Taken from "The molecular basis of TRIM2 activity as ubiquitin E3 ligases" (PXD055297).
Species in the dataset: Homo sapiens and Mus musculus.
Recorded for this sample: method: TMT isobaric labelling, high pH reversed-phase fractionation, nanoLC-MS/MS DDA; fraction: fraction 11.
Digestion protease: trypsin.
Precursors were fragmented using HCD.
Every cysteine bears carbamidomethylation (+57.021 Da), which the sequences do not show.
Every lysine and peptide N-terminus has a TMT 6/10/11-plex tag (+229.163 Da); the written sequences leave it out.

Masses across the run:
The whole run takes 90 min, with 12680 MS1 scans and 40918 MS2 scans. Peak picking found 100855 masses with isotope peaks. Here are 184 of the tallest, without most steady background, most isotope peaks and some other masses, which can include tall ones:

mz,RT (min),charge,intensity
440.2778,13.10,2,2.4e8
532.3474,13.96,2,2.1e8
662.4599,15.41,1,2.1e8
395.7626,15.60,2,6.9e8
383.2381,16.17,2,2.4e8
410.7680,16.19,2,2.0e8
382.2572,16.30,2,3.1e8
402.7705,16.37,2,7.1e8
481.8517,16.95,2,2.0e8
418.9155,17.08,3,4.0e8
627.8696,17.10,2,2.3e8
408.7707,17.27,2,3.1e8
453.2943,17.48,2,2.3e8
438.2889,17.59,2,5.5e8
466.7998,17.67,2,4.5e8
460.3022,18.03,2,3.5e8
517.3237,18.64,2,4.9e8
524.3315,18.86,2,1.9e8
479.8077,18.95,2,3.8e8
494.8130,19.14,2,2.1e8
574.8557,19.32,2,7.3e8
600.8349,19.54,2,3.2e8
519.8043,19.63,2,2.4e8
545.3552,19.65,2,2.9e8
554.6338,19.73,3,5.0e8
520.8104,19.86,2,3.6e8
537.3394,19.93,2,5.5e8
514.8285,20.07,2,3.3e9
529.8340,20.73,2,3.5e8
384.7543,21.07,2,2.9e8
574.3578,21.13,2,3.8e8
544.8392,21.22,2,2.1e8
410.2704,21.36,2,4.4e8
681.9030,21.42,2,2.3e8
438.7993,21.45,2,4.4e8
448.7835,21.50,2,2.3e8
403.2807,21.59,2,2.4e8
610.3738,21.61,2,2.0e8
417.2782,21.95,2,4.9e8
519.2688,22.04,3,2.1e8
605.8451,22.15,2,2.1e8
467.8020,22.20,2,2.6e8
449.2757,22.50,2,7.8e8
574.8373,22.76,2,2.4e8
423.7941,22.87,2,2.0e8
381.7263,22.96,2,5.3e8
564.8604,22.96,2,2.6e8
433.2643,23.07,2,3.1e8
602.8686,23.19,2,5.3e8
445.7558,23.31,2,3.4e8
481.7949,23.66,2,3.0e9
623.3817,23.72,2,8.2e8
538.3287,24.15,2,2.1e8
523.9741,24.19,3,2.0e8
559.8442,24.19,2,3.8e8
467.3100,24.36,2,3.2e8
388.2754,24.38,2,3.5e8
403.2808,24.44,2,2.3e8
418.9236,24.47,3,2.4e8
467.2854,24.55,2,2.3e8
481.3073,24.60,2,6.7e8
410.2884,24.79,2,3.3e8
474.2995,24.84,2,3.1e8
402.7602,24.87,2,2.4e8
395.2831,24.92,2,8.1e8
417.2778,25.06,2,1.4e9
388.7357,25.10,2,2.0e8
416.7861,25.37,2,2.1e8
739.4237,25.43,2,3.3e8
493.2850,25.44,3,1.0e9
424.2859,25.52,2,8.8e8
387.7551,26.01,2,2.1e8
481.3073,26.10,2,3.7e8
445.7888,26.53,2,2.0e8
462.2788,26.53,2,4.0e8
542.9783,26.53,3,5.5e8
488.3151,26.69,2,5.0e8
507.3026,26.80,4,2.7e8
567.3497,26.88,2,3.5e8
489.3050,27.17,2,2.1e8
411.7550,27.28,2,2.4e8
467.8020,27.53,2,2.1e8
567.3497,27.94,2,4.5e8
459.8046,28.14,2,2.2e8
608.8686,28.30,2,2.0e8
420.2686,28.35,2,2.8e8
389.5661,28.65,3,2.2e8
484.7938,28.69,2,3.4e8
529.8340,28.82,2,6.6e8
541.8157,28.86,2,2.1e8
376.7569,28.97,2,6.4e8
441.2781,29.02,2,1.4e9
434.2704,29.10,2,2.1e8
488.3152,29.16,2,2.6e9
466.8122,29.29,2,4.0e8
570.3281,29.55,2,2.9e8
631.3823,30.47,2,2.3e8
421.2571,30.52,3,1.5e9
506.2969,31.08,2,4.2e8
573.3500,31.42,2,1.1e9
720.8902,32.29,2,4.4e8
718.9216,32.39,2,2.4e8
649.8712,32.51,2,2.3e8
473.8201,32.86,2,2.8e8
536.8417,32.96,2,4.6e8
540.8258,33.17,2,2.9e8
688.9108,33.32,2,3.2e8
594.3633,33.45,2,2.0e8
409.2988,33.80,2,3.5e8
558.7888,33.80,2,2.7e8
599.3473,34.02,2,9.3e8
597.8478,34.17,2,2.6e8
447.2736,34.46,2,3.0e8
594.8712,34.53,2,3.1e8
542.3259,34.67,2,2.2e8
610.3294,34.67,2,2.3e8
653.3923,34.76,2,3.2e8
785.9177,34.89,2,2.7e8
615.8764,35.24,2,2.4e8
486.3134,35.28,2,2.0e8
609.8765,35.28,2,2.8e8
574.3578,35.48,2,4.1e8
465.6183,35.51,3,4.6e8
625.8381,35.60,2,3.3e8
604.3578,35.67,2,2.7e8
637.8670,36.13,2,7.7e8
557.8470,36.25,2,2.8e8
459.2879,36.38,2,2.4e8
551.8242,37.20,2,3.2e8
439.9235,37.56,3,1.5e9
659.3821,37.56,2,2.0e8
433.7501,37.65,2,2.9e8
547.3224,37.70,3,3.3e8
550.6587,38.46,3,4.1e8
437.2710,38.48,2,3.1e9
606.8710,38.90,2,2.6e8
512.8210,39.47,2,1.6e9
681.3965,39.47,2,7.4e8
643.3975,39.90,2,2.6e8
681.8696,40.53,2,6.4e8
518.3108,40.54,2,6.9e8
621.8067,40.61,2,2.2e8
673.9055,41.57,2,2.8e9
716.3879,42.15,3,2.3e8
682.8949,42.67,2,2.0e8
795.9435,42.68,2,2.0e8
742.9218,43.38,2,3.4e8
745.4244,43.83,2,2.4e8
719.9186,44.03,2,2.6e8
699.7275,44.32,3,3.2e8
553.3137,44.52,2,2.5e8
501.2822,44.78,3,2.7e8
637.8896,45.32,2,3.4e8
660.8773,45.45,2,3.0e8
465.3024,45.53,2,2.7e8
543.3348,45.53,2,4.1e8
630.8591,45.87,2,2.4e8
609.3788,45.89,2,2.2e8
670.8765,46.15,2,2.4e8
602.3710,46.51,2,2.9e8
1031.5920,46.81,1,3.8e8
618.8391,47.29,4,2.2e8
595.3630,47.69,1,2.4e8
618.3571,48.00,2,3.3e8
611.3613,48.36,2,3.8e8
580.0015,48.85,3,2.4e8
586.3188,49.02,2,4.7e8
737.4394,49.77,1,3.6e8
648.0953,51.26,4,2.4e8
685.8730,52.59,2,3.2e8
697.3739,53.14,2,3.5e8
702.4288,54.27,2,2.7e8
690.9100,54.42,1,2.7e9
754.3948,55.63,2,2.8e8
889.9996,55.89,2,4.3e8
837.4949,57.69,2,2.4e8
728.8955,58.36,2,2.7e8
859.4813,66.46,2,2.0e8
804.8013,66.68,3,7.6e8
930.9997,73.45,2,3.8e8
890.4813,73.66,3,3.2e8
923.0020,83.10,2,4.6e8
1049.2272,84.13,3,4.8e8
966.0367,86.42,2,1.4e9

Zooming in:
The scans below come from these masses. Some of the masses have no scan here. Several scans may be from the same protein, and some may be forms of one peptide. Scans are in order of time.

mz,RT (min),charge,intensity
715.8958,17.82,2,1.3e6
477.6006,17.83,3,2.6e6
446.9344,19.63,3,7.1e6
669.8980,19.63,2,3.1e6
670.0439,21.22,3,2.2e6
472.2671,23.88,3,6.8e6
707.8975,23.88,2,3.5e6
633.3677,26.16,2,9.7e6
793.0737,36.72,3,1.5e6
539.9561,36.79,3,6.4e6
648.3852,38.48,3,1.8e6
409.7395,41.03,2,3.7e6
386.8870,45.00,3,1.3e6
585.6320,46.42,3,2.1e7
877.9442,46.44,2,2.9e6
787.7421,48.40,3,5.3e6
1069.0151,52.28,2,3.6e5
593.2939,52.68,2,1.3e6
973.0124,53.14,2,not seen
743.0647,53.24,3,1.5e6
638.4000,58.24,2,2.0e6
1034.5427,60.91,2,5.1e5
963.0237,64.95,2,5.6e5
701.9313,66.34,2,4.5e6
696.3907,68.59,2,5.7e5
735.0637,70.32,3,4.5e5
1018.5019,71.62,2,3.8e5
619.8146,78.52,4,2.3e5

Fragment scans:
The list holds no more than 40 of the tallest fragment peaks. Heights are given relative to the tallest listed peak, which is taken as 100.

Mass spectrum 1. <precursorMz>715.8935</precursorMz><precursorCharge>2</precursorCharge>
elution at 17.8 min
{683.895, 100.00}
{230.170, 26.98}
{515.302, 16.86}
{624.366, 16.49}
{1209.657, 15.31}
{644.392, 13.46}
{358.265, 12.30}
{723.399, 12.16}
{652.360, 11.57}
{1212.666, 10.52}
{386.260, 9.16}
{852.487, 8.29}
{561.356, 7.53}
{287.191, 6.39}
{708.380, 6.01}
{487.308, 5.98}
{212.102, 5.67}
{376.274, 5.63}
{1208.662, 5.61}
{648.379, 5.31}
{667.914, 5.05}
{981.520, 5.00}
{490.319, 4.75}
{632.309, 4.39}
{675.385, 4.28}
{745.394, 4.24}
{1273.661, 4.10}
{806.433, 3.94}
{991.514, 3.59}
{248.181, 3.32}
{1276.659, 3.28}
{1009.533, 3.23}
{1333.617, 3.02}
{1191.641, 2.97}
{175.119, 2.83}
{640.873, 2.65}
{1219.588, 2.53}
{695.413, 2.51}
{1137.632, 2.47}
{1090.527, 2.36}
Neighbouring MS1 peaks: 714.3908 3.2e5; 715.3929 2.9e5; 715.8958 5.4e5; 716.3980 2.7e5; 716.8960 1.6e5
Peptide matches:
* GVEHAM[+15.9949]ANK | near certain, 99%
Annotation: 376.274 y(1), 490.319 y(2), 561.356 y(3), 287.191 b(1), 386.260 b(2), 515.302 b(3), 652.360 b(4), 723.399 b(5), 644.392 y(4)-CH4SO, 852.487 y(6)-CH4SO, 806.433 b(6)-CH4SO, 991.514 b(8)-CH4SO, 358.265 a(2), 487.308 a(3), 624.366 a(4), 683.895 precursor-CH4SO 2+, 230.170 cleaved tag

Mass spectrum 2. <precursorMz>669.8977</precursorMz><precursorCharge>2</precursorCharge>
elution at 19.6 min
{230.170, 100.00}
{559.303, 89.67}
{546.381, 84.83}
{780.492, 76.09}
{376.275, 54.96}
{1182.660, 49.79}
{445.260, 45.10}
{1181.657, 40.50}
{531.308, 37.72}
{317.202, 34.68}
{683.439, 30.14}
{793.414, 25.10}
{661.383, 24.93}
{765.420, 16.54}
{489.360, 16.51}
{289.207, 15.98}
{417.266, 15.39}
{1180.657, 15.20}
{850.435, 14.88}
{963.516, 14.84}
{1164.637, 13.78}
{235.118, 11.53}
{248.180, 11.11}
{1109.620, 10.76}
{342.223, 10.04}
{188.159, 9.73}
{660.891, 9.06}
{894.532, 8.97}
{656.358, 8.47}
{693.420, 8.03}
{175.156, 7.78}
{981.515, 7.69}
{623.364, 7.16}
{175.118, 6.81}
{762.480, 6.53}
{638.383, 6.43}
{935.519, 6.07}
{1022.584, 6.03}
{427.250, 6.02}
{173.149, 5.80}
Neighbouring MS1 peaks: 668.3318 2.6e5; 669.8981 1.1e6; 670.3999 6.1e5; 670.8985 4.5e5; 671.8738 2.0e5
Peptide matches:
* SQNPHGLK | near certain, 99%
Annotation: 376.275 y(1), 489.360 y(2), 546.381 y(3), 683.439 y(4), 342.223 y(4) 2+, 780.492 y(5), 894.532 y(6), 1022.584 y(7), 317.202 b(1), 445.260 b(2), 559.303 b(3), 656.358 b(4), 793.414 b(5), 850.435 b(6), 963.516 b(7), 427.250 b(2)-H2O, 289.207 a(1), 417.266 a(2), 531.308 a(3), 765.420 a(5), 935.519 a(7), 660.891 precursor-H2O 2+, 661.383 precursor-NH3 2+, 235.118 int PH, 230.170 cleaved tag

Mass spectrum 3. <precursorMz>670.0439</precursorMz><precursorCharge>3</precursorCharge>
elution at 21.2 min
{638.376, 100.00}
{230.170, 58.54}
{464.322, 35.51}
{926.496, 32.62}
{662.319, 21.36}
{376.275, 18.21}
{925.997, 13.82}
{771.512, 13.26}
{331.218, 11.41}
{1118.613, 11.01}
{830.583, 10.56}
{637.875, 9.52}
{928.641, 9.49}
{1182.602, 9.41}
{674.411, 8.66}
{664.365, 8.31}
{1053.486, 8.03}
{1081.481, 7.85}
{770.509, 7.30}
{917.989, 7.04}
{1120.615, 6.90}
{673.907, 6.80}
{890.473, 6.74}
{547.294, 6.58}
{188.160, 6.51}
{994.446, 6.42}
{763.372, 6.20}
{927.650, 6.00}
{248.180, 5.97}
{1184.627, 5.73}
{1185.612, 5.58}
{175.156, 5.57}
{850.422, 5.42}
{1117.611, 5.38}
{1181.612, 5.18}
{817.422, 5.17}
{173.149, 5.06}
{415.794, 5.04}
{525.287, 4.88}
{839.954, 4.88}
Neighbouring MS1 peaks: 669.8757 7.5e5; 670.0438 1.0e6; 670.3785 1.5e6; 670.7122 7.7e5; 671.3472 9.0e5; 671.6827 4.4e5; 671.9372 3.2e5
Peptide matches:
* TSEDTSSGSPPKK | near certain, 99%
Annotation: 376.275 y(1), 830.583 y(3), 415.794 y(3) 2+, 927.650 y(4), 464.322 y(4) 2+, 673.907 y(9) 2+, 331.218 b(1), 547.294 b(3), 662.319 b(4), 763.372 b(5), 994.446 b(8), 1081.481 b(9), 1053.486 a(9), 664.365 precursor-NH3 3+, 230.170 cleaved tag, 674.411 y(9) 2+ M+1

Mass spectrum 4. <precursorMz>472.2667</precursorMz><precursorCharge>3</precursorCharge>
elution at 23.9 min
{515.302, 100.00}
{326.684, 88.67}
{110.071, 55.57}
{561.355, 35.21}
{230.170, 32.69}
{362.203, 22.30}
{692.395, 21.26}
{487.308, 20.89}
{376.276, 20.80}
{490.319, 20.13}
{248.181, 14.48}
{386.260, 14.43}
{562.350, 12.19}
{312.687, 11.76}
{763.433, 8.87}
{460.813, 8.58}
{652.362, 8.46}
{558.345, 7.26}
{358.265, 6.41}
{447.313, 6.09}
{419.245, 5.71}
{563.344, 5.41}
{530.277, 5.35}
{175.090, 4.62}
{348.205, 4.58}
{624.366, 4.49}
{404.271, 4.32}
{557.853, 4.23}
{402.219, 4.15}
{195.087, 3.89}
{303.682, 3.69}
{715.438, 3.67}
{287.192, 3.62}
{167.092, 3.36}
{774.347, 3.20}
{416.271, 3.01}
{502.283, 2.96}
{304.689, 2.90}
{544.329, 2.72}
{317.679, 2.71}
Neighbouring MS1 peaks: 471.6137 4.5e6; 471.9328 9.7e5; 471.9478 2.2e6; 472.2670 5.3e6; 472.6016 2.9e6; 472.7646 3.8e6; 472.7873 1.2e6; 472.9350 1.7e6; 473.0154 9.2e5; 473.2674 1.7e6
Compared with scan 1, this peptide measures about 15.99 Da lighter. Recurring here: that scan's b(1), b(2), b(3), b(4), y(1), y(2) and y(3).
Peptide matches:
* GVEHAMANK | near certain, 99%
Annotation: 376.276 y(1), 490.319 y(2), 561.355 y(3), 692.395 y(4), 763.433 y(5), 287.192 b(1), 386.260 b(2), 515.302 b(3), 652.362 b(4), 326.684 b(4) 2+, 362.203 b(5) 2+, 544.329 y(3)-NH3, 317.679 b(4)-H2O 2+, 358.265 a(2), 487.308 a(3), 624.366 a(4), 110.071 imm(H), 230.170 cleaved tag

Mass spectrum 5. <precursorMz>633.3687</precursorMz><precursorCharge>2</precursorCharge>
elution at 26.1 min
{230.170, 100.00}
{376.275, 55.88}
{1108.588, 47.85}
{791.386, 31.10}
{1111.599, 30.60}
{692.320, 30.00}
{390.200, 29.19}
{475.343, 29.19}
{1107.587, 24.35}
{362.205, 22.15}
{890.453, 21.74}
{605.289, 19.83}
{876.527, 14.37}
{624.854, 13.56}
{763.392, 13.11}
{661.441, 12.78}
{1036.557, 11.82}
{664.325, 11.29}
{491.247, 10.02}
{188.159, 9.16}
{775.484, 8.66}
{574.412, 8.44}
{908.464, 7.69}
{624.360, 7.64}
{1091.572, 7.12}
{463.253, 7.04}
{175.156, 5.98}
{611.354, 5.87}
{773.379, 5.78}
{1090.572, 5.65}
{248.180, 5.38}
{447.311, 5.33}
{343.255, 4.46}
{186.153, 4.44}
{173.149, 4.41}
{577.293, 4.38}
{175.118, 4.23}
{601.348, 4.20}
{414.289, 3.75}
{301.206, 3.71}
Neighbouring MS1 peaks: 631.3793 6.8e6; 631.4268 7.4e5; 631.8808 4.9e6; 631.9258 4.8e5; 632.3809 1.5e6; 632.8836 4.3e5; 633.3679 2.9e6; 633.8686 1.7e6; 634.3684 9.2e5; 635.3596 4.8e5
Peptide matches:
* CTNSVVK | near certain, 99%
Annotation: 376.275 y(1), 475.343 y(2), 574.412 y(3), 661.441 y(4), 775.484 y(5), 876.527 y(6), 390.200 b(1), 491.247 b(2), 605.289 b(3), 692.320 b(4), 791.386 b(5), 890.453 b(6), 773.379 b(5)-H2O, 362.205 a(1), 463.253 a(2), 577.293 a(3), 664.325 a(4), 763.392 a(5), 624.360 precursor-H2O 2+, 624.854 precursor-NH3 2+, 230.170 cleaved tag

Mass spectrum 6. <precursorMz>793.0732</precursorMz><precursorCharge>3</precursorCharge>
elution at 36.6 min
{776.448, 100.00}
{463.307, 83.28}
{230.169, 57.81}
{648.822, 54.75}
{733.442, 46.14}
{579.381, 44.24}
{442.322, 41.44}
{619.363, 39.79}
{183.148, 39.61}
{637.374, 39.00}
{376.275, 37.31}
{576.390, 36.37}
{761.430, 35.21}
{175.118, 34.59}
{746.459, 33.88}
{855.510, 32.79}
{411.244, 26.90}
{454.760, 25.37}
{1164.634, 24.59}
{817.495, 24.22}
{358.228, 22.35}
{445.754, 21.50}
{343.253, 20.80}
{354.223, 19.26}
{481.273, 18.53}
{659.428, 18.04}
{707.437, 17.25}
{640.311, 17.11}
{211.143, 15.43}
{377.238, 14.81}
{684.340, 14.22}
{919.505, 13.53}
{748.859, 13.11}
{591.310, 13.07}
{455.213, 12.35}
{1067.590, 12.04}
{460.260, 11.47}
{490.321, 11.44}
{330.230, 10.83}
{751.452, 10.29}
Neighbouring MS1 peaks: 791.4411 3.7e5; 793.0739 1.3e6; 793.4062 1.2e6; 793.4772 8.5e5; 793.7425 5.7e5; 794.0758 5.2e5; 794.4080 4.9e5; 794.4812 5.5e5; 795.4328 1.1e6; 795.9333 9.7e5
Peptide matches:
* LVHQNSASDDAEASM[+15.9949]ISK | near certain, 99%
Annotation: 376.275 y(1), 463.307 y(2), 576.390 y(3), 343.253 b(1), 442.322 b(2), 579.381 b(3), 707.437 b(4), 354.223 b(4) 2+, 411.244 b(5) 2+, 454.760 b(6) 2+, 591.310 b(9) 2+, 648.822 b(10) 2+, 684.340 b(11) 2+, 748.859 b(12) 2+, 659.428 y(4)-CH4SO, 746.459 y(5)-CH4SO, 817.495 y(6)-CH4SO, 445.754 b(6)-H2O 2+, 481.273 b(7)-H2O 2+, 640.311 b(10)-NH3 2+, 230.169 cleaved tag

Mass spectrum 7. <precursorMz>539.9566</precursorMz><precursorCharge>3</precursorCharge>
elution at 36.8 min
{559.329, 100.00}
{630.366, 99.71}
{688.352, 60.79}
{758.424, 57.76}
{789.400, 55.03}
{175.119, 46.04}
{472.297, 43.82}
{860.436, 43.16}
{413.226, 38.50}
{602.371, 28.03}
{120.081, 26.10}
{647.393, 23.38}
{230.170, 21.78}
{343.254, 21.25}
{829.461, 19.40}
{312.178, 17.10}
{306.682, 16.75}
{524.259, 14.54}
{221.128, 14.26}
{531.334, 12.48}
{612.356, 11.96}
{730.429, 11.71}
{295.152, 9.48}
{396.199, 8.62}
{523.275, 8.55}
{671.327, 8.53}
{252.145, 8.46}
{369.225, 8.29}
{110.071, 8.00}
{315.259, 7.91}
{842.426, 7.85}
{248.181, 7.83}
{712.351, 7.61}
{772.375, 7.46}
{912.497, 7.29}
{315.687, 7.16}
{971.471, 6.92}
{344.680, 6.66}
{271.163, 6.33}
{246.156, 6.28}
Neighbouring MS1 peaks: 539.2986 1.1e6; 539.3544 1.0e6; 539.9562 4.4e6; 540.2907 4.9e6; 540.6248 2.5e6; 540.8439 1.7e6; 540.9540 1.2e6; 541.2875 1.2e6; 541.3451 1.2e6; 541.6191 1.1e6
Peptide matches:
* LESAQATFQTHR | near certain, 99%
Annotation: 175.119 y(1), 312.178 y(2), 413.226 y(3), 688.352 y(5), 344.680 y(5) 2+, 789.400 y(6), 860.436 y(7), 343.254 b(1), 472.297 b(2), 559.329 b(3), 630.366 b(4), 758.424 b(5), 829.461 b(6), 295.152 y(2)-NH3, 396.199 y(3)-NH3, 523.275 y(4)-H2O, 524.259 y(4)-NH3, 671.327 y(5)-NH3, 772.375 y(6)-NH3, 842.426 y(7)-H2O, 971.471 y(8)-NH3, 612.356 b(4)-H2O, 912.497 b(7)-H2O, 315.259 a(1), 531.334 a(3), 602.371 a(4), 730.429 a(5), 110.071 imm(H), 120.081 imm(F), 230.170 cleaved tag

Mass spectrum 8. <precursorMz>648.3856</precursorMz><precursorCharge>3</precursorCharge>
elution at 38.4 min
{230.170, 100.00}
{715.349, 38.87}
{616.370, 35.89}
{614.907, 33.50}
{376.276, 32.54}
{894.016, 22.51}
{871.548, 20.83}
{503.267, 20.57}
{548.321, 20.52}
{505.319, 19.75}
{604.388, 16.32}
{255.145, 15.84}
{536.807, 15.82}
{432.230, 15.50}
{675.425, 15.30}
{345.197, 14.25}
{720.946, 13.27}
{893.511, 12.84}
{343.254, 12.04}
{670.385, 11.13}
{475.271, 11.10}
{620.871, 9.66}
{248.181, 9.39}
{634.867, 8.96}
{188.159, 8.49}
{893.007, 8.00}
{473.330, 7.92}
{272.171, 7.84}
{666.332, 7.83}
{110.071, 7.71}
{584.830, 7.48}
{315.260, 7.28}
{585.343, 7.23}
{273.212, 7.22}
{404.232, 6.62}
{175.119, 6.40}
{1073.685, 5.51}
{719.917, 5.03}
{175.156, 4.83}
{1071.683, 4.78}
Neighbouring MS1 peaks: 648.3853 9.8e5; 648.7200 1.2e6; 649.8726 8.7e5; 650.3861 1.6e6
Peptide matches:
* DSAPDKPVAVEK | near certain, 99%
Annotation: 376.276 y(1), 505.319 y(2), 604.388 y(3), 675.425 y(4), 871.548 y(6), 614.907 y(7) 2+, 720.946 y(9) 2+, 345.197 b(1), 432.230 b(2), 503.267 b(3), 715.349 b(5), 536.807 b(6) 2+, 634.867 b(8) 2+, 670.385 b(9) 2+, 719.917 b(10) 2+, 404.232 a(2), 475.271 a(3), 230.170 cleaved tag

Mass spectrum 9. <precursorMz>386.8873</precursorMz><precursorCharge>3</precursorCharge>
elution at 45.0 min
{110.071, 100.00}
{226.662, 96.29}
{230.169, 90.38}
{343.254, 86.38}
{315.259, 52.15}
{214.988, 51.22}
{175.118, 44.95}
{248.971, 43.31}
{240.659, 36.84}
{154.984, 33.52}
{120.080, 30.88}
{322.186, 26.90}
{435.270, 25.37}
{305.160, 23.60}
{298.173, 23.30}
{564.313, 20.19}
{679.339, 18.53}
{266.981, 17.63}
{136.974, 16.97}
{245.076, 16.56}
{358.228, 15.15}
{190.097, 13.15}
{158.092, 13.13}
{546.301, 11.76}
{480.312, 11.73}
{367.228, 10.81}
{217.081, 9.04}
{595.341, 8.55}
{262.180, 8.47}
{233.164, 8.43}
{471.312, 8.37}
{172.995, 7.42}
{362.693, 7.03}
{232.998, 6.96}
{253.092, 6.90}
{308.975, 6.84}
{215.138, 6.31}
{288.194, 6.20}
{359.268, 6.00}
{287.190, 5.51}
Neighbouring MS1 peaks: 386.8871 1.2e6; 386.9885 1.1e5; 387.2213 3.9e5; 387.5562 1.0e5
Peptide matches:
* LHDELFR | near certain, 99%
Annotation: 175.118 y(1), 322.186 y(2), 435.270 y(3), 564.313 y(4), 679.339 y(5), 343.254 b(1), 480.312 b(2), 240.659 b(2) 2+, 595.341 b(3), 298.173 b(3) 2+, 362.693 b(4) 2+, 158.092 y(1)-NH3, 305.160 y(2)-NH3, 546.301 y(4)-H2O, 315.259 a(1), 217.081 int DE-CO, 245.076 int DE, 253.092 int HD, 110.071 imm(H), 120.080 imm(F), 230.169 cleaved tag

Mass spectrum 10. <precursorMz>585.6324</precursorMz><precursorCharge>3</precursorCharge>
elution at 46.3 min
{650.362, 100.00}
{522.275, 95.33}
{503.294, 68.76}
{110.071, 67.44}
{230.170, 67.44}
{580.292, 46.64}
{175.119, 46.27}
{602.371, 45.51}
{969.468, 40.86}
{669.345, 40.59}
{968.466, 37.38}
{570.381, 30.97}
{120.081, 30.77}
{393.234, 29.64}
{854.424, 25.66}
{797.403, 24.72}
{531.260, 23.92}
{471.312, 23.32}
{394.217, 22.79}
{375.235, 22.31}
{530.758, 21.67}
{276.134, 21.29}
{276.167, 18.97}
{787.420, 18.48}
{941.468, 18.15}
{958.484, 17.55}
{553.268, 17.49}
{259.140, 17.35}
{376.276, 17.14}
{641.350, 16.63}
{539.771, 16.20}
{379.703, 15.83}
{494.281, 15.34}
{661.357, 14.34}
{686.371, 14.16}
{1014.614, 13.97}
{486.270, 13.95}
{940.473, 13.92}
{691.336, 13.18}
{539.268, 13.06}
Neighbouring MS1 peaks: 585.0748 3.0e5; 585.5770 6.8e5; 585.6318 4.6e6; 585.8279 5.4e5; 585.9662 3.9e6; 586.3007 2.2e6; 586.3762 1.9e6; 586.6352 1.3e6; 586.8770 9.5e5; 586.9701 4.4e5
Peptide matches:
* YEFQGNHFQVTR | near certain, 99%
Annotation: 175.119 y(1), 276.167 y(2), 375.235 y(3), 503.294 y(4), 650.362 y(5), 787.420 y(6), 394.217 y(6) 2+, 958.484 y(8), 393.234 b(1), 522.275 b(2), 669.345 b(3), 797.403 b(4), 854.424 b(5), 968.466 b(6), 553.268 b(7) 2+, 259.140 y(2)-NH3, 486.270 y(4)-NH3, 940.473 y(8)-H2O, 494.281 a(2), 641.350 a(3), 276.134 int FQ, 110.071 imm(H), 120.081 imm(F), 230.170 cleaved tag, 969.468 b(6) M+1

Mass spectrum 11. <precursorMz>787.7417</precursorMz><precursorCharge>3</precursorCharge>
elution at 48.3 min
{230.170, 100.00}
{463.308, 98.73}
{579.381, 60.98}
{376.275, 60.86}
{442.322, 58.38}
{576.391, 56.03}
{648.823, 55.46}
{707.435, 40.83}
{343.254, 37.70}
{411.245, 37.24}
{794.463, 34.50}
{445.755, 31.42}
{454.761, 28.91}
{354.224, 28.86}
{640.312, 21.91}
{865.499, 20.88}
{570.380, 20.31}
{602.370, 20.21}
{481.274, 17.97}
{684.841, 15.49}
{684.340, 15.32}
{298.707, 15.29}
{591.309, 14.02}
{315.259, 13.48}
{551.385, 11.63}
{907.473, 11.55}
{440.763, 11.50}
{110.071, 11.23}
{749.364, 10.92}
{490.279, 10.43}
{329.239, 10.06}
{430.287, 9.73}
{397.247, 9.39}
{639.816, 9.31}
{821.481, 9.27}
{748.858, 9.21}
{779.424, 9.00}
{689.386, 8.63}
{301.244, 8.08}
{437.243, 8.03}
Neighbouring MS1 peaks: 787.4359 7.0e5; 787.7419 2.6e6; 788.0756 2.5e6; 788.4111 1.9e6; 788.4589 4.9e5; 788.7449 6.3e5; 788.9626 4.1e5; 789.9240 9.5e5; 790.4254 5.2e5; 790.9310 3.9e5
Compared with scan 6, the neutral mass is about 15.99 Da lighter. Recurring here: scan 6's b(6) 2+, b(9) 2+, b(10) 2+, b(11) 2+, b(12) 2+, y(1), y(2) and y(3).
Peptide matches:
* LVHQNSASDDAEASMISK | near certain, 99%
Annotation: 376.275 y(1), 463.308 y(2), 576.391 y(3), 794.463 y(5), 865.499 y(6), 343.254 b(1), 442.322 b(2), 579.381 b(3), 707.435 b(4), 354.224 b(4) 2+, 821.481 b(5), 411.245 b(5) 2+, 454.761 b(6) 2+, 490.279 b(7) 2+, 591.309 b(9) 2+, 648.823 b(10) 2+, 684.340 b(11) 2+, 748.858 b(12) 2+, 445.755 b(6)-H2O 2+, 481.274 b(7)-H2O 2+, 639.816 b(10)-H2O 2+, 640.312 b(10)-NH3 2+, 315.259 a(1), 551.385 a(3), 110.071 imm(H), 230.170 cleaved tag, 684.841 b(11) 2+ M+1, 749.364 b(12) 2+ M+1

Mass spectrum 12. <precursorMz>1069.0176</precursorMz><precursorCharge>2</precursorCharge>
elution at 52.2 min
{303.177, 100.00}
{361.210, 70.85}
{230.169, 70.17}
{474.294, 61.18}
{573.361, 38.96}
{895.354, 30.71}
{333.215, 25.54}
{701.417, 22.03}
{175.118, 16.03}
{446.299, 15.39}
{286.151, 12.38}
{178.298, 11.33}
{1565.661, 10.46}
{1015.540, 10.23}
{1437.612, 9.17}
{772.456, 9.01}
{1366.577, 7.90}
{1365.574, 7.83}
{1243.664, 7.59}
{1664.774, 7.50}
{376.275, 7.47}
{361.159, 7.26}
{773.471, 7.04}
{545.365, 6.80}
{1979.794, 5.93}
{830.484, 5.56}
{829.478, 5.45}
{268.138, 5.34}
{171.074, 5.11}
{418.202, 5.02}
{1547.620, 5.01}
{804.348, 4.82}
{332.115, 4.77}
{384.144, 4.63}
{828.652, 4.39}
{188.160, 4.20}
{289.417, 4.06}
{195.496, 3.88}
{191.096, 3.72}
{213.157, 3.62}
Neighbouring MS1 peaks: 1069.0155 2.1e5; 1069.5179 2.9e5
Peptide matches:
* MLVQAGANIDTCSEDQR | near certain, 99%
Annotation: 175.118 y(1), 303.177 y(2), 418.202 y(3), 895.354 y(7), 1365.574 y(12), 361.210 b(1), 474.294 b(2), 573.361 b(3), 701.417 b(4), 772.456 b(5), 829.478 b(6), 286.151 y(2)-NH3, 333.215 a(1), 446.299 a(2), 545.365 a(3), 213.157 int LV, 230.169 cleaved tag, 830.484 b(6) M+1, 1366.577 y(12) M+1

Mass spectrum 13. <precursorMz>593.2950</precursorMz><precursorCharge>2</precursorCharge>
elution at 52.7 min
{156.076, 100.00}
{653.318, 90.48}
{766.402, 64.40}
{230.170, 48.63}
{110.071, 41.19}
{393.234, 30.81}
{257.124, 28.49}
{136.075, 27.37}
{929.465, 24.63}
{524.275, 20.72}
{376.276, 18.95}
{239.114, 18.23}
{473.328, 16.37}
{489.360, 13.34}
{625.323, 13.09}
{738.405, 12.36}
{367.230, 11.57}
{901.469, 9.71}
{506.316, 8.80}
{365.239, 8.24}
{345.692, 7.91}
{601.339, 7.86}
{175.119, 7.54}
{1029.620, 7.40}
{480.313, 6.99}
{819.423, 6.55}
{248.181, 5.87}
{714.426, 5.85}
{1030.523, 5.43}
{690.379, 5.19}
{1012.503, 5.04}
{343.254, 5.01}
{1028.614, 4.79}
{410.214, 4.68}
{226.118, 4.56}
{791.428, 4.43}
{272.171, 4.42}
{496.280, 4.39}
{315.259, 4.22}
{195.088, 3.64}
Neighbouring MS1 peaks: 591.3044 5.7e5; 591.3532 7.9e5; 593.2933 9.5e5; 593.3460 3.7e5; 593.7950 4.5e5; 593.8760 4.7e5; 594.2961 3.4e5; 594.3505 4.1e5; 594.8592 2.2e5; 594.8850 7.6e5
Peptide matches:
* YMELYTH | near certain, 99%
Annotation: 156.076 y(1), 257.124 y(2), 393.234 b(1), 524.275 b(2), 653.318 b(3), 766.402 b(4), 929.465 b(5), 239.114 y(2)-H2O, 1012.503 b(6)-H2O, 365.239 a(1), 496.280 a(2), 625.323 a(3), 738.405 a(4), 901.469 a(5), 110.071 imm(H), 136.075 imm(Y), 230.170 cleaved tag

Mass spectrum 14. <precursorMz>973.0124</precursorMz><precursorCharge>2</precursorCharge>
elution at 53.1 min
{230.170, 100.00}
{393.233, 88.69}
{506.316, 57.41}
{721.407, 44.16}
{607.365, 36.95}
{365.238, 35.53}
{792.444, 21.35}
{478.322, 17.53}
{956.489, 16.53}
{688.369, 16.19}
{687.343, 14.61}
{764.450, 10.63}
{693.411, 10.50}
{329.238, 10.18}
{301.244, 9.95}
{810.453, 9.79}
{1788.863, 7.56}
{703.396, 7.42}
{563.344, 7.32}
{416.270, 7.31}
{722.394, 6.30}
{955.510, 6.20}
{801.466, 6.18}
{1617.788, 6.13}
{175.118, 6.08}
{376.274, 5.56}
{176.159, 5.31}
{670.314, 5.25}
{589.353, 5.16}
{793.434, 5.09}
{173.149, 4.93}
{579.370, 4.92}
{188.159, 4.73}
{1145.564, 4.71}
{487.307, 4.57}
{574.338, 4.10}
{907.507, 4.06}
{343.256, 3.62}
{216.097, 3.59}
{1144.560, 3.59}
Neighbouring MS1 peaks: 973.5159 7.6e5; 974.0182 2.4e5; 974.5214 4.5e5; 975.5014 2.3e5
Peptide matches:
* VSASNILGTGEPSGPSSR | very likely, 90%
Annotation: 175.118 y(1), 687.343 y(7), 1144.560 y(12), 329.238 b(1), 416.270 b(2), 487.307 b(3), 574.338 b(4), 801.466 b(6), 670.314 y(7)-NH3, 301.244 a(1), 230.170 cleaved tag, 1145.564 y(12) M+1

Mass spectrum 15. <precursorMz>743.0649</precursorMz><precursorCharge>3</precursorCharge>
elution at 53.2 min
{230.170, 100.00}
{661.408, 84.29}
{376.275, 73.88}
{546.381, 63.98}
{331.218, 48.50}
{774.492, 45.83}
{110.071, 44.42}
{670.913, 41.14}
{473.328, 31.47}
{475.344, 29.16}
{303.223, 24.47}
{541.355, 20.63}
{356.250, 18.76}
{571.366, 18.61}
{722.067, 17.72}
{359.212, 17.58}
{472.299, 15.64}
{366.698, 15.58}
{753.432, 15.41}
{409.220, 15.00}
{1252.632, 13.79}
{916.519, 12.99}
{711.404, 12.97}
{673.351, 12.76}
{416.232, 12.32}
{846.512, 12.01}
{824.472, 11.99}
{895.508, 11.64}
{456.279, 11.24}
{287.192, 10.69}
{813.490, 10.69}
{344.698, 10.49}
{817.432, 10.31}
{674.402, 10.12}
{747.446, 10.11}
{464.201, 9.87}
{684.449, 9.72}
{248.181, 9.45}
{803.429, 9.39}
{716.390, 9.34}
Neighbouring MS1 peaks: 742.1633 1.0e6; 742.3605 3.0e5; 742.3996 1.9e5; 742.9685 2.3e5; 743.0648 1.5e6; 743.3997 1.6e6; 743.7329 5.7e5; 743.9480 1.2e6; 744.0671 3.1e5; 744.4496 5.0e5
Peptide matches:
* TPLM[+15.9949]EAAENNHLDAVK | near certain, 99%
Annotation: 376.275 y(1), 475.344 y(2), 546.381 y(3), 661.408 y(4), 774.492 y(5), 456.279 y(6) 2+, 331.218 b(1), 541.355 b(3), 817.432 b(5), 753.432 b(5)-CH4SO, 824.472 b(6)-CH4SO, 895.508 b(7)-CH4SO, 1252.632 b(10)-CH4SO, 303.223 a(1), 110.071 imm(H), 230.170 cleaved tag
Likely co-fragmented peptide: ELVLESNPK (2+, m/z 743.95): 472.299 b(2), 473.328 y(2), 571.366 b(3), 674.402 y(4), 684.449 b(4), 813.490 b(5)

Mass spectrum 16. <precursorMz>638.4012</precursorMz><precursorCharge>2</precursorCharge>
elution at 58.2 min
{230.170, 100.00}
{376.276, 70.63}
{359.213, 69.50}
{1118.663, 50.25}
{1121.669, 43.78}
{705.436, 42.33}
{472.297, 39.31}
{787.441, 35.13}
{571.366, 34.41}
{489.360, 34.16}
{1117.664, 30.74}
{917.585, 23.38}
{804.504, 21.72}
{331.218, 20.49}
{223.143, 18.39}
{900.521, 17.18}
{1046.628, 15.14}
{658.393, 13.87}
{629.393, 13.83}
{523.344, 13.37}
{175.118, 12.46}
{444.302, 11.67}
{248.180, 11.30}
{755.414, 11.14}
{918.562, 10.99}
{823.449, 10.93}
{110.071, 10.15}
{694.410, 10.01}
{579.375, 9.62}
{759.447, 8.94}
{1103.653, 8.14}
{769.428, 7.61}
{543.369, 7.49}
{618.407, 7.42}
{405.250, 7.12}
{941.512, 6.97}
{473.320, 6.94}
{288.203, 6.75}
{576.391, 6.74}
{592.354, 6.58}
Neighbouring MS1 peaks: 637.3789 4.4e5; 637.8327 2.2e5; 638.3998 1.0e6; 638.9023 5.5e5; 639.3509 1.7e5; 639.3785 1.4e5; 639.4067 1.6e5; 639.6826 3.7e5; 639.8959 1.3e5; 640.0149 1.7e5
Peptide matches:
* ELVSELK | near certain, 99%
Annotation: 376.276 y(1), 489.360 y(2), 618.407 y(3), 705.436 y(4), 804.504 y(5), 917.585 y(6), 359.213 b(1), 472.297 b(2), 571.366 b(3), 658.393 b(4), 787.441 b(5), 900.521 b(6), 769.428 b(5)-H2O, 331.218 a(1), 444.302 a(2), 543.369 a(3), 759.447 a(5), 629.393 precursor-H2O 2+, 230.170 cleaved tag

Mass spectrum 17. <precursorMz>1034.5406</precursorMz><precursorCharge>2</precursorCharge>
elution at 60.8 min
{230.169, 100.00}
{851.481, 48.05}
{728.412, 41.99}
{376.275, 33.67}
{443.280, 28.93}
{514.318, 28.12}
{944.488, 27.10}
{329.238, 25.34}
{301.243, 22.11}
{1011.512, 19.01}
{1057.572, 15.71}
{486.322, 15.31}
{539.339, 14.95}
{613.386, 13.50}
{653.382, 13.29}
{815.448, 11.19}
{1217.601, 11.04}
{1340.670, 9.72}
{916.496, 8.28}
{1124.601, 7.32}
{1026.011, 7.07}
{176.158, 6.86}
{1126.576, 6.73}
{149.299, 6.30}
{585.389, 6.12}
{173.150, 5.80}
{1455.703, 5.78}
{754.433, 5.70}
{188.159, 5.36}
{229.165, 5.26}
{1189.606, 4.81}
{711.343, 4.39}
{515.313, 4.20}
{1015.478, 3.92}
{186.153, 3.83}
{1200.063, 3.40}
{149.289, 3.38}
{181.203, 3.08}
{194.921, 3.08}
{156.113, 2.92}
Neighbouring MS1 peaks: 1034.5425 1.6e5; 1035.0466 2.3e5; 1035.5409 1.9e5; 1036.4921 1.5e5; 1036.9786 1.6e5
Peptide matches:
* VNAVDSELCPTNYK | near certain, 99%
Annotation: 376.275 y(1), 539.339 y(2), 653.382 y(3), 754.433 y(4), 851.481 y(5), 1011.512 y(6), 1124.601 y(7), 1340.670 y(9), 1455.703 y(10), 329.238 b(1), 443.280 b(2), 514.318 b(3), 613.386 b(4), 728.412 b(5), 815.448 b(6), 944.488 b(7), 1057.572 b(8), 1217.601 b(9), 301.243 a(1), 486.322 a(3), 585.389 a(4), 916.496 a(7), 1189.606 a(9), 230.169 cleaved tag

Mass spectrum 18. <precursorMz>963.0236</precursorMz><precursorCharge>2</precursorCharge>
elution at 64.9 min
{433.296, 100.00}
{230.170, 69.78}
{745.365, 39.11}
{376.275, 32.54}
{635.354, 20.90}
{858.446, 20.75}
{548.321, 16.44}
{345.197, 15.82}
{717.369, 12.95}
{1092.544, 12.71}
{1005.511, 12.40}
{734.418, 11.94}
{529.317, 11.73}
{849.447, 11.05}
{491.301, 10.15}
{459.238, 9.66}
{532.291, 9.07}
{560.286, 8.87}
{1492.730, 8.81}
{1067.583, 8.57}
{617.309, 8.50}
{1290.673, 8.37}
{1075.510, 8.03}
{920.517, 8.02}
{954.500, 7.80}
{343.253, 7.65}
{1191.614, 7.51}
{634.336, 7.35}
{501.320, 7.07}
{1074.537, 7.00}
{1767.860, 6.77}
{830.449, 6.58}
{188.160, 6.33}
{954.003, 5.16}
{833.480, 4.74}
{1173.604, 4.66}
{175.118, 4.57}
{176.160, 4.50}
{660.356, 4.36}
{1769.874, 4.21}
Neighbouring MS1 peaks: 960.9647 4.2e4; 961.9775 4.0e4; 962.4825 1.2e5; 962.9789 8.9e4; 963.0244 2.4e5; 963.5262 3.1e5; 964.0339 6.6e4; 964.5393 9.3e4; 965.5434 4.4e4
Peptide matches:
* DNTGQIFSVVSN[+0.9840]GK | near certain, 99%
Annotation: 376.275 y(1), 433.296 y(2), 548.321 y(3), 635.354 y(4), 734.418 y(5), 833.480 y(6), 920.517 y(7), 1067.583 y(8), 345.197 b(1), 459.238 b(2), 560.286 b(3), 617.309 b(4), 745.365 b(5), 858.446 b(6), 1005.511 b(7), 1092.544 b(8), 1191.614 b(9), 1290.673 b(10), 1492.730 b(12), 1074.537 b(8)-H2O, 1075.510 b(8)-NH3, 1173.604 b(9)-H2O, 532.291 a(3), 717.369 a(5), 830.449 a(6), 954.003 precursor-H2O 2+, 954.500 precursor-NH3 2+, 230.170 cleaved tag

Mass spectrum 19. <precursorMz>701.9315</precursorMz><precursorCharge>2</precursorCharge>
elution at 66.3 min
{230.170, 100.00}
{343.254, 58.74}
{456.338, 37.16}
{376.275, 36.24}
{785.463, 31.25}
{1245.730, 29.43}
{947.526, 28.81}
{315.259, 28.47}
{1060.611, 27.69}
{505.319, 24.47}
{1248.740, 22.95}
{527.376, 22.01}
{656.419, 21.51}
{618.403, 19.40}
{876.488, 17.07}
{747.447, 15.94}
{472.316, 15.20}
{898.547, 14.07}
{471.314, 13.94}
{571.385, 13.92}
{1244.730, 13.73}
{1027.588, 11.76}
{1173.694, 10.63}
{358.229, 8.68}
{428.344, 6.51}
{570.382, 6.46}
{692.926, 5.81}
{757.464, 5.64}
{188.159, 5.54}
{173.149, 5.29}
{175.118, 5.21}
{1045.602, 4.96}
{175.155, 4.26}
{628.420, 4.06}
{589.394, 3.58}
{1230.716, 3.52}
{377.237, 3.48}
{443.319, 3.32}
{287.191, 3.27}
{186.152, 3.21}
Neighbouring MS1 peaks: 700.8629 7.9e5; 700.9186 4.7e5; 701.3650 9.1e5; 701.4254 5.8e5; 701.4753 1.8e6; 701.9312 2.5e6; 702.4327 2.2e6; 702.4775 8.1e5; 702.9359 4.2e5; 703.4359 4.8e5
Peptide matches:
* LLAEEIEK | near certain, 99%
Annotation: 376.275 y(1), 505.319 y(2), 618.403 y(3), 747.447 y(4), 876.488 y(5), 947.526 y(6), 1060.611 y(7), 343.254 b(1), 456.338 b(2), 527.376 b(3), 656.419 b(4), 785.463 b(5), 898.547 b(6), 1027.588 b(7), 315.259 a(1), 428.344 a(2), 628.420 a(4), 757.464 a(5), 692.926 precursor-H2O 2+, 230.170 cleaved tag

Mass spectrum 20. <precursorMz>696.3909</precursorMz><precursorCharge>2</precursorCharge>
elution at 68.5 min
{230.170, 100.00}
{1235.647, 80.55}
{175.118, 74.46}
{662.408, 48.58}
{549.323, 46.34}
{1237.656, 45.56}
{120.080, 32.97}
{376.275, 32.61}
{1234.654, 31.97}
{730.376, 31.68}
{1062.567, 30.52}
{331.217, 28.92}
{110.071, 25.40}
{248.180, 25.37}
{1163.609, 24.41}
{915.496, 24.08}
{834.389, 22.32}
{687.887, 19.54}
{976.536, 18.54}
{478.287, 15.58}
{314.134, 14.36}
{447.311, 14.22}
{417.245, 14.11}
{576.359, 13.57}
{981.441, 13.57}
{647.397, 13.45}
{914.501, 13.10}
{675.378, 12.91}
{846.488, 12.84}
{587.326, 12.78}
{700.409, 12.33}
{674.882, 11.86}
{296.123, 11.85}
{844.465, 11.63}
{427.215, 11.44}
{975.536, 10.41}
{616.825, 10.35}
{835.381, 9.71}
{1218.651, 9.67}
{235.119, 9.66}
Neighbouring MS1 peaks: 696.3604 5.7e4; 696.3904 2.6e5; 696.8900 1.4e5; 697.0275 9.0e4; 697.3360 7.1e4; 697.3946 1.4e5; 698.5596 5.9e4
Peptide matches:
* TFALPSELER | near certain, 99%
Annotation: 175.118 y(1), 417.245 y(3), 730.376 y(6), 914.501 y(8), 331.217 b(1), 478.287 b(2), 549.323 b(3), 662.408 b(4), 846.488 b(6), 975.536 b(7), 687.887 precursor-NH3 2+, 296.123 int PSE-H2O, 314.134 int PSE, 120.080 imm(F), 230.170 cleaved tag

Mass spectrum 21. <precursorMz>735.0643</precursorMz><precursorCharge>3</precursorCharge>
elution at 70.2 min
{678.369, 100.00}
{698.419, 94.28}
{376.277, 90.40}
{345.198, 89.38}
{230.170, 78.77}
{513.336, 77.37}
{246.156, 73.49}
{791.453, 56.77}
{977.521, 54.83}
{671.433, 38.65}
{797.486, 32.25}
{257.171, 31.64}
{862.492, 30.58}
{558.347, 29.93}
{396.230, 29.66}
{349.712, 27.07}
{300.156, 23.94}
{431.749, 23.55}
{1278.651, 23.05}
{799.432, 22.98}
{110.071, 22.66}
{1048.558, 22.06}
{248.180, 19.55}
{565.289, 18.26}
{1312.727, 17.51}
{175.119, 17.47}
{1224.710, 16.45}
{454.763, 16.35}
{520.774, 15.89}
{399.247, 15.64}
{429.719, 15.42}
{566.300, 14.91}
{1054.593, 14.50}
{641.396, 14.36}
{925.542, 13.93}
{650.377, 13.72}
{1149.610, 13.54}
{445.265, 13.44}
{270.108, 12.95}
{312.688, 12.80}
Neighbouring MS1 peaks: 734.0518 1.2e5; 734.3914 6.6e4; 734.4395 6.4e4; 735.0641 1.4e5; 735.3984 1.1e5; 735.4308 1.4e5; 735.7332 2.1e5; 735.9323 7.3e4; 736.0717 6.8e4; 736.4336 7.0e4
Peptide matches:
* N[+0.9840]YGILADATEQVGQHK | near certain, 99%
Annotation: 376.277 y(1), 513.336 y(2), 257.171 y(2) 2+, 641.396 y(3), 698.419 y(4), 349.712 y(4) 2+, 797.486 y(5), 399.247 y(5) 2+, 925.542 y(6), 1054.593 y(7), 345.198 b(1), 565.289 b(3), 678.369 b(4), 791.453 b(5), 862.492 b(6), 977.521 b(7), 1048.558 b(8), 1149.610 b(9), 1278.651 b(10), 312.688 y(3)-NH3 2+, 454.763 y(6)-NH3 2+, 650.377 a(4), 300.156 int LAD, 110.071 imm(H), 230.170 cleaved tag

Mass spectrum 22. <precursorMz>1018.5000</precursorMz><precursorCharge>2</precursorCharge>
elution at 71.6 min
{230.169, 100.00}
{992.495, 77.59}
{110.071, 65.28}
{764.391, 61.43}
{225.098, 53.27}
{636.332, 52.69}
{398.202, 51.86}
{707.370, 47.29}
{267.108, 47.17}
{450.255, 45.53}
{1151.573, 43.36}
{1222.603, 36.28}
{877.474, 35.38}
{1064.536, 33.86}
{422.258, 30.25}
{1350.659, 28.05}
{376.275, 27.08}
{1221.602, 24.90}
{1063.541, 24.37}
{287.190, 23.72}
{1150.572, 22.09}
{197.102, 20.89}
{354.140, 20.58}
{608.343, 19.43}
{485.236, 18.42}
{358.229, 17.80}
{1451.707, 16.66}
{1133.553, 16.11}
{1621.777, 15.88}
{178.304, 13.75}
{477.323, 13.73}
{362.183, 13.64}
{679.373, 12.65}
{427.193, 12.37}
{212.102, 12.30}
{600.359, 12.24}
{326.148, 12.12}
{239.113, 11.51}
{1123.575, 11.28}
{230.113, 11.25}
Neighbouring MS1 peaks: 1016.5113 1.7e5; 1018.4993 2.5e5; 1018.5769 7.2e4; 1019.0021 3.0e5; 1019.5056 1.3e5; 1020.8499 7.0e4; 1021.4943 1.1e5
Peptide matches:
* GYWAGLDASAQTTSHEL | near certain, 99%
Annotation: 398.202 y(3), 485.236 y(4), 287.190 b(1), 450.255 b(2), 636.332 b(3), 707.370 b(4), 764.391 b(5), 877.474 b(6), 992.495 b(7), 1063.541 b(8), 1150.572 b(9), 1221.602 b(10), 1621.777 b(14)-NH3, 422.258 a(2), 608.343 a(3), 679.373 a(4), 197.102 int SH-CO, 212.102 int QT-H2O, 225.098 int SH, 230.113 int QT, 239.113 int HE-CO, 267.108 int HE, 354.140 int SHE, 427.193 int TTSH, 110.071 imm(H), 230.169 cleaved tag, 1222.603 b(10) M+1

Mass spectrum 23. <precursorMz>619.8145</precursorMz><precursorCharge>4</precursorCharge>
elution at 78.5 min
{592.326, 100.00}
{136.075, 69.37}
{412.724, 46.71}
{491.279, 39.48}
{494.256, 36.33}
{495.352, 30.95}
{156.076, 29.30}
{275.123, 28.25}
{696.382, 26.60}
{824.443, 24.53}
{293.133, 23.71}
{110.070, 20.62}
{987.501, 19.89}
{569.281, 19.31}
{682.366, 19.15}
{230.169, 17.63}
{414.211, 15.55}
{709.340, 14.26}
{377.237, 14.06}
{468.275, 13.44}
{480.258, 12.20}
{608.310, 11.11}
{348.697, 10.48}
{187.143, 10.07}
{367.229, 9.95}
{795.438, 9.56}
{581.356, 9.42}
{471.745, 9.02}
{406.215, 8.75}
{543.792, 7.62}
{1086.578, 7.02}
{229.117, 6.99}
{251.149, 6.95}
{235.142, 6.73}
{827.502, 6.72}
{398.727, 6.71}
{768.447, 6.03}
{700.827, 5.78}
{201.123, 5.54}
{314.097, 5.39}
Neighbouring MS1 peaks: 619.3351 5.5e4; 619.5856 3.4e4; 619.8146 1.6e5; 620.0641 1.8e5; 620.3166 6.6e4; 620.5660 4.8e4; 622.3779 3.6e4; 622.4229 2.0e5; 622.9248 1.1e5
Peptide matches:
* HTLDQYVESDYTLLYLHH | near certain, 99%
Annotation: 156.076 y(1), 293.133 y(2), 406.215 y(3), 569.281 y(4), 682.366 y(5), 795.438 y(6), 367.229 b(1), 468.275 b(2), 581.356 b(3), 696.382 b(4), 348.697 b(4) 2+, 824.443 b(5), 412.724 b(5) 2+, 987.501 b(6), 494.256 b(6) 2+, 1086.578 b(7), 543.792 b(7) 2+, 608.310 b(8) 2+, 709.340 b(10) 2+, 275.123 y(2)-H2O, 700.827 b(10)-NH3 2+, 201.123 int LD-CO, 229.117 int LD, 251.149 int LH, 414.211 int YLH, 110.070 imm(H), 136.075 imm(Y), 230.169 cleaved tag

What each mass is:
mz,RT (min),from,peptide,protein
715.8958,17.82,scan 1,GVEHAM[+15.9949]ANK,Thbs1
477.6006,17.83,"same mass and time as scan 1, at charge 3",GVEHAM[+15.9949]ANK,Thbs1
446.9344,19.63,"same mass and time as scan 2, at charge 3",SQNPHGLK,Cul1
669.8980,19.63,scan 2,SQNPHGLK,Cul1
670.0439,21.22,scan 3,TSEDTSSGSPPKK,Api5
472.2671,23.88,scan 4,GVEHAMANK,Thbs1
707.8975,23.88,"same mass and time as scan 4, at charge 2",GVEHAMANK,Thbs1
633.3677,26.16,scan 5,CTNSVVK,Ehmt1
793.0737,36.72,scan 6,LVHQNSASDDAEASM[+15.9949]ISK,Cul1
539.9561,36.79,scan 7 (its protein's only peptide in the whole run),LESAQATFQTHR,Arfip2 (rests on one peptide)
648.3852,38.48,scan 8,DSAPDKPVAVEK,Ehmt1
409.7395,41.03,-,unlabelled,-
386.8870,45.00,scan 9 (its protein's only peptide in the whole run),LHDELFR,Abcc5 (rests on one peptide)
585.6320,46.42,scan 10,YEFQGNHFQVTR,Dpp3
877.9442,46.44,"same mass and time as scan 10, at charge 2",YEFQGNHFQVTR,Dpp3
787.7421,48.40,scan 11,LVHQNSASDDAEASMISK,Cul1
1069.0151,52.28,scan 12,MLVQAGANIDTCSEDQR,Ehmt1
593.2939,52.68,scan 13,YMELYTH,Cul1
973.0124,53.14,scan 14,VSASNILGTGEPSGPSSR,Cntn2
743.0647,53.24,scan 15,TPLM[+15.9949]EAAENNHLDAVK,Ehmt1
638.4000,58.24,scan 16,ELVSELK,Thbs1 (or a close relative)
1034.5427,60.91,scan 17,VNAVDSELCPTNYK,Ehmt1
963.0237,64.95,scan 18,DNTGQIFSVVSN[+0.9840]GK,Thbs1
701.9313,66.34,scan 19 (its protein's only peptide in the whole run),LLAEEIEK,Khdrbs2 (rests on one peptide)
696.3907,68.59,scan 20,TFALPSELER,Cul1
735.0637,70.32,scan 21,N[+0.9840]YGILADATEQVGQHK,Api5
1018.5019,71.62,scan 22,GYWAGLDASAQTTSHEL,Pcbp2
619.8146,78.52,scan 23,HTLDQYVESDYTLLYLHH,Arhgap1

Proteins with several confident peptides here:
- Scans 1, 4, 16 and 18: 3 peptides of Thrombospondin-1 (Thbs1, P35441). These scans cover residues 111-124, 307-313 and 633-641 of its 1170 residues. 1 of the peptides could also come from a close relative.
- Scans 2, 6, 11, 13 and 20: 4 peptides of Cullin-1 (Cul1, Q9WTX6). These scans cover residues 6-13, 42-48, 474-491 and 552-561 of its 776 residues.
- Scans 3 and 21: 2 peptides of Apoptosis inhibitor 5 (Api5, O35841). These scans cover residues 10-25 and 456-468 of its 504 residues.
- Scans 5, 8, 12, 15 and 17: 5 peptides of Histone-lysine N-methyltransferase EHMT1 (Ehmt1, Q5DW34). These scans cover residues 553-559, 789-821, 995-1006 and 1024-1037 of its 1296 residues.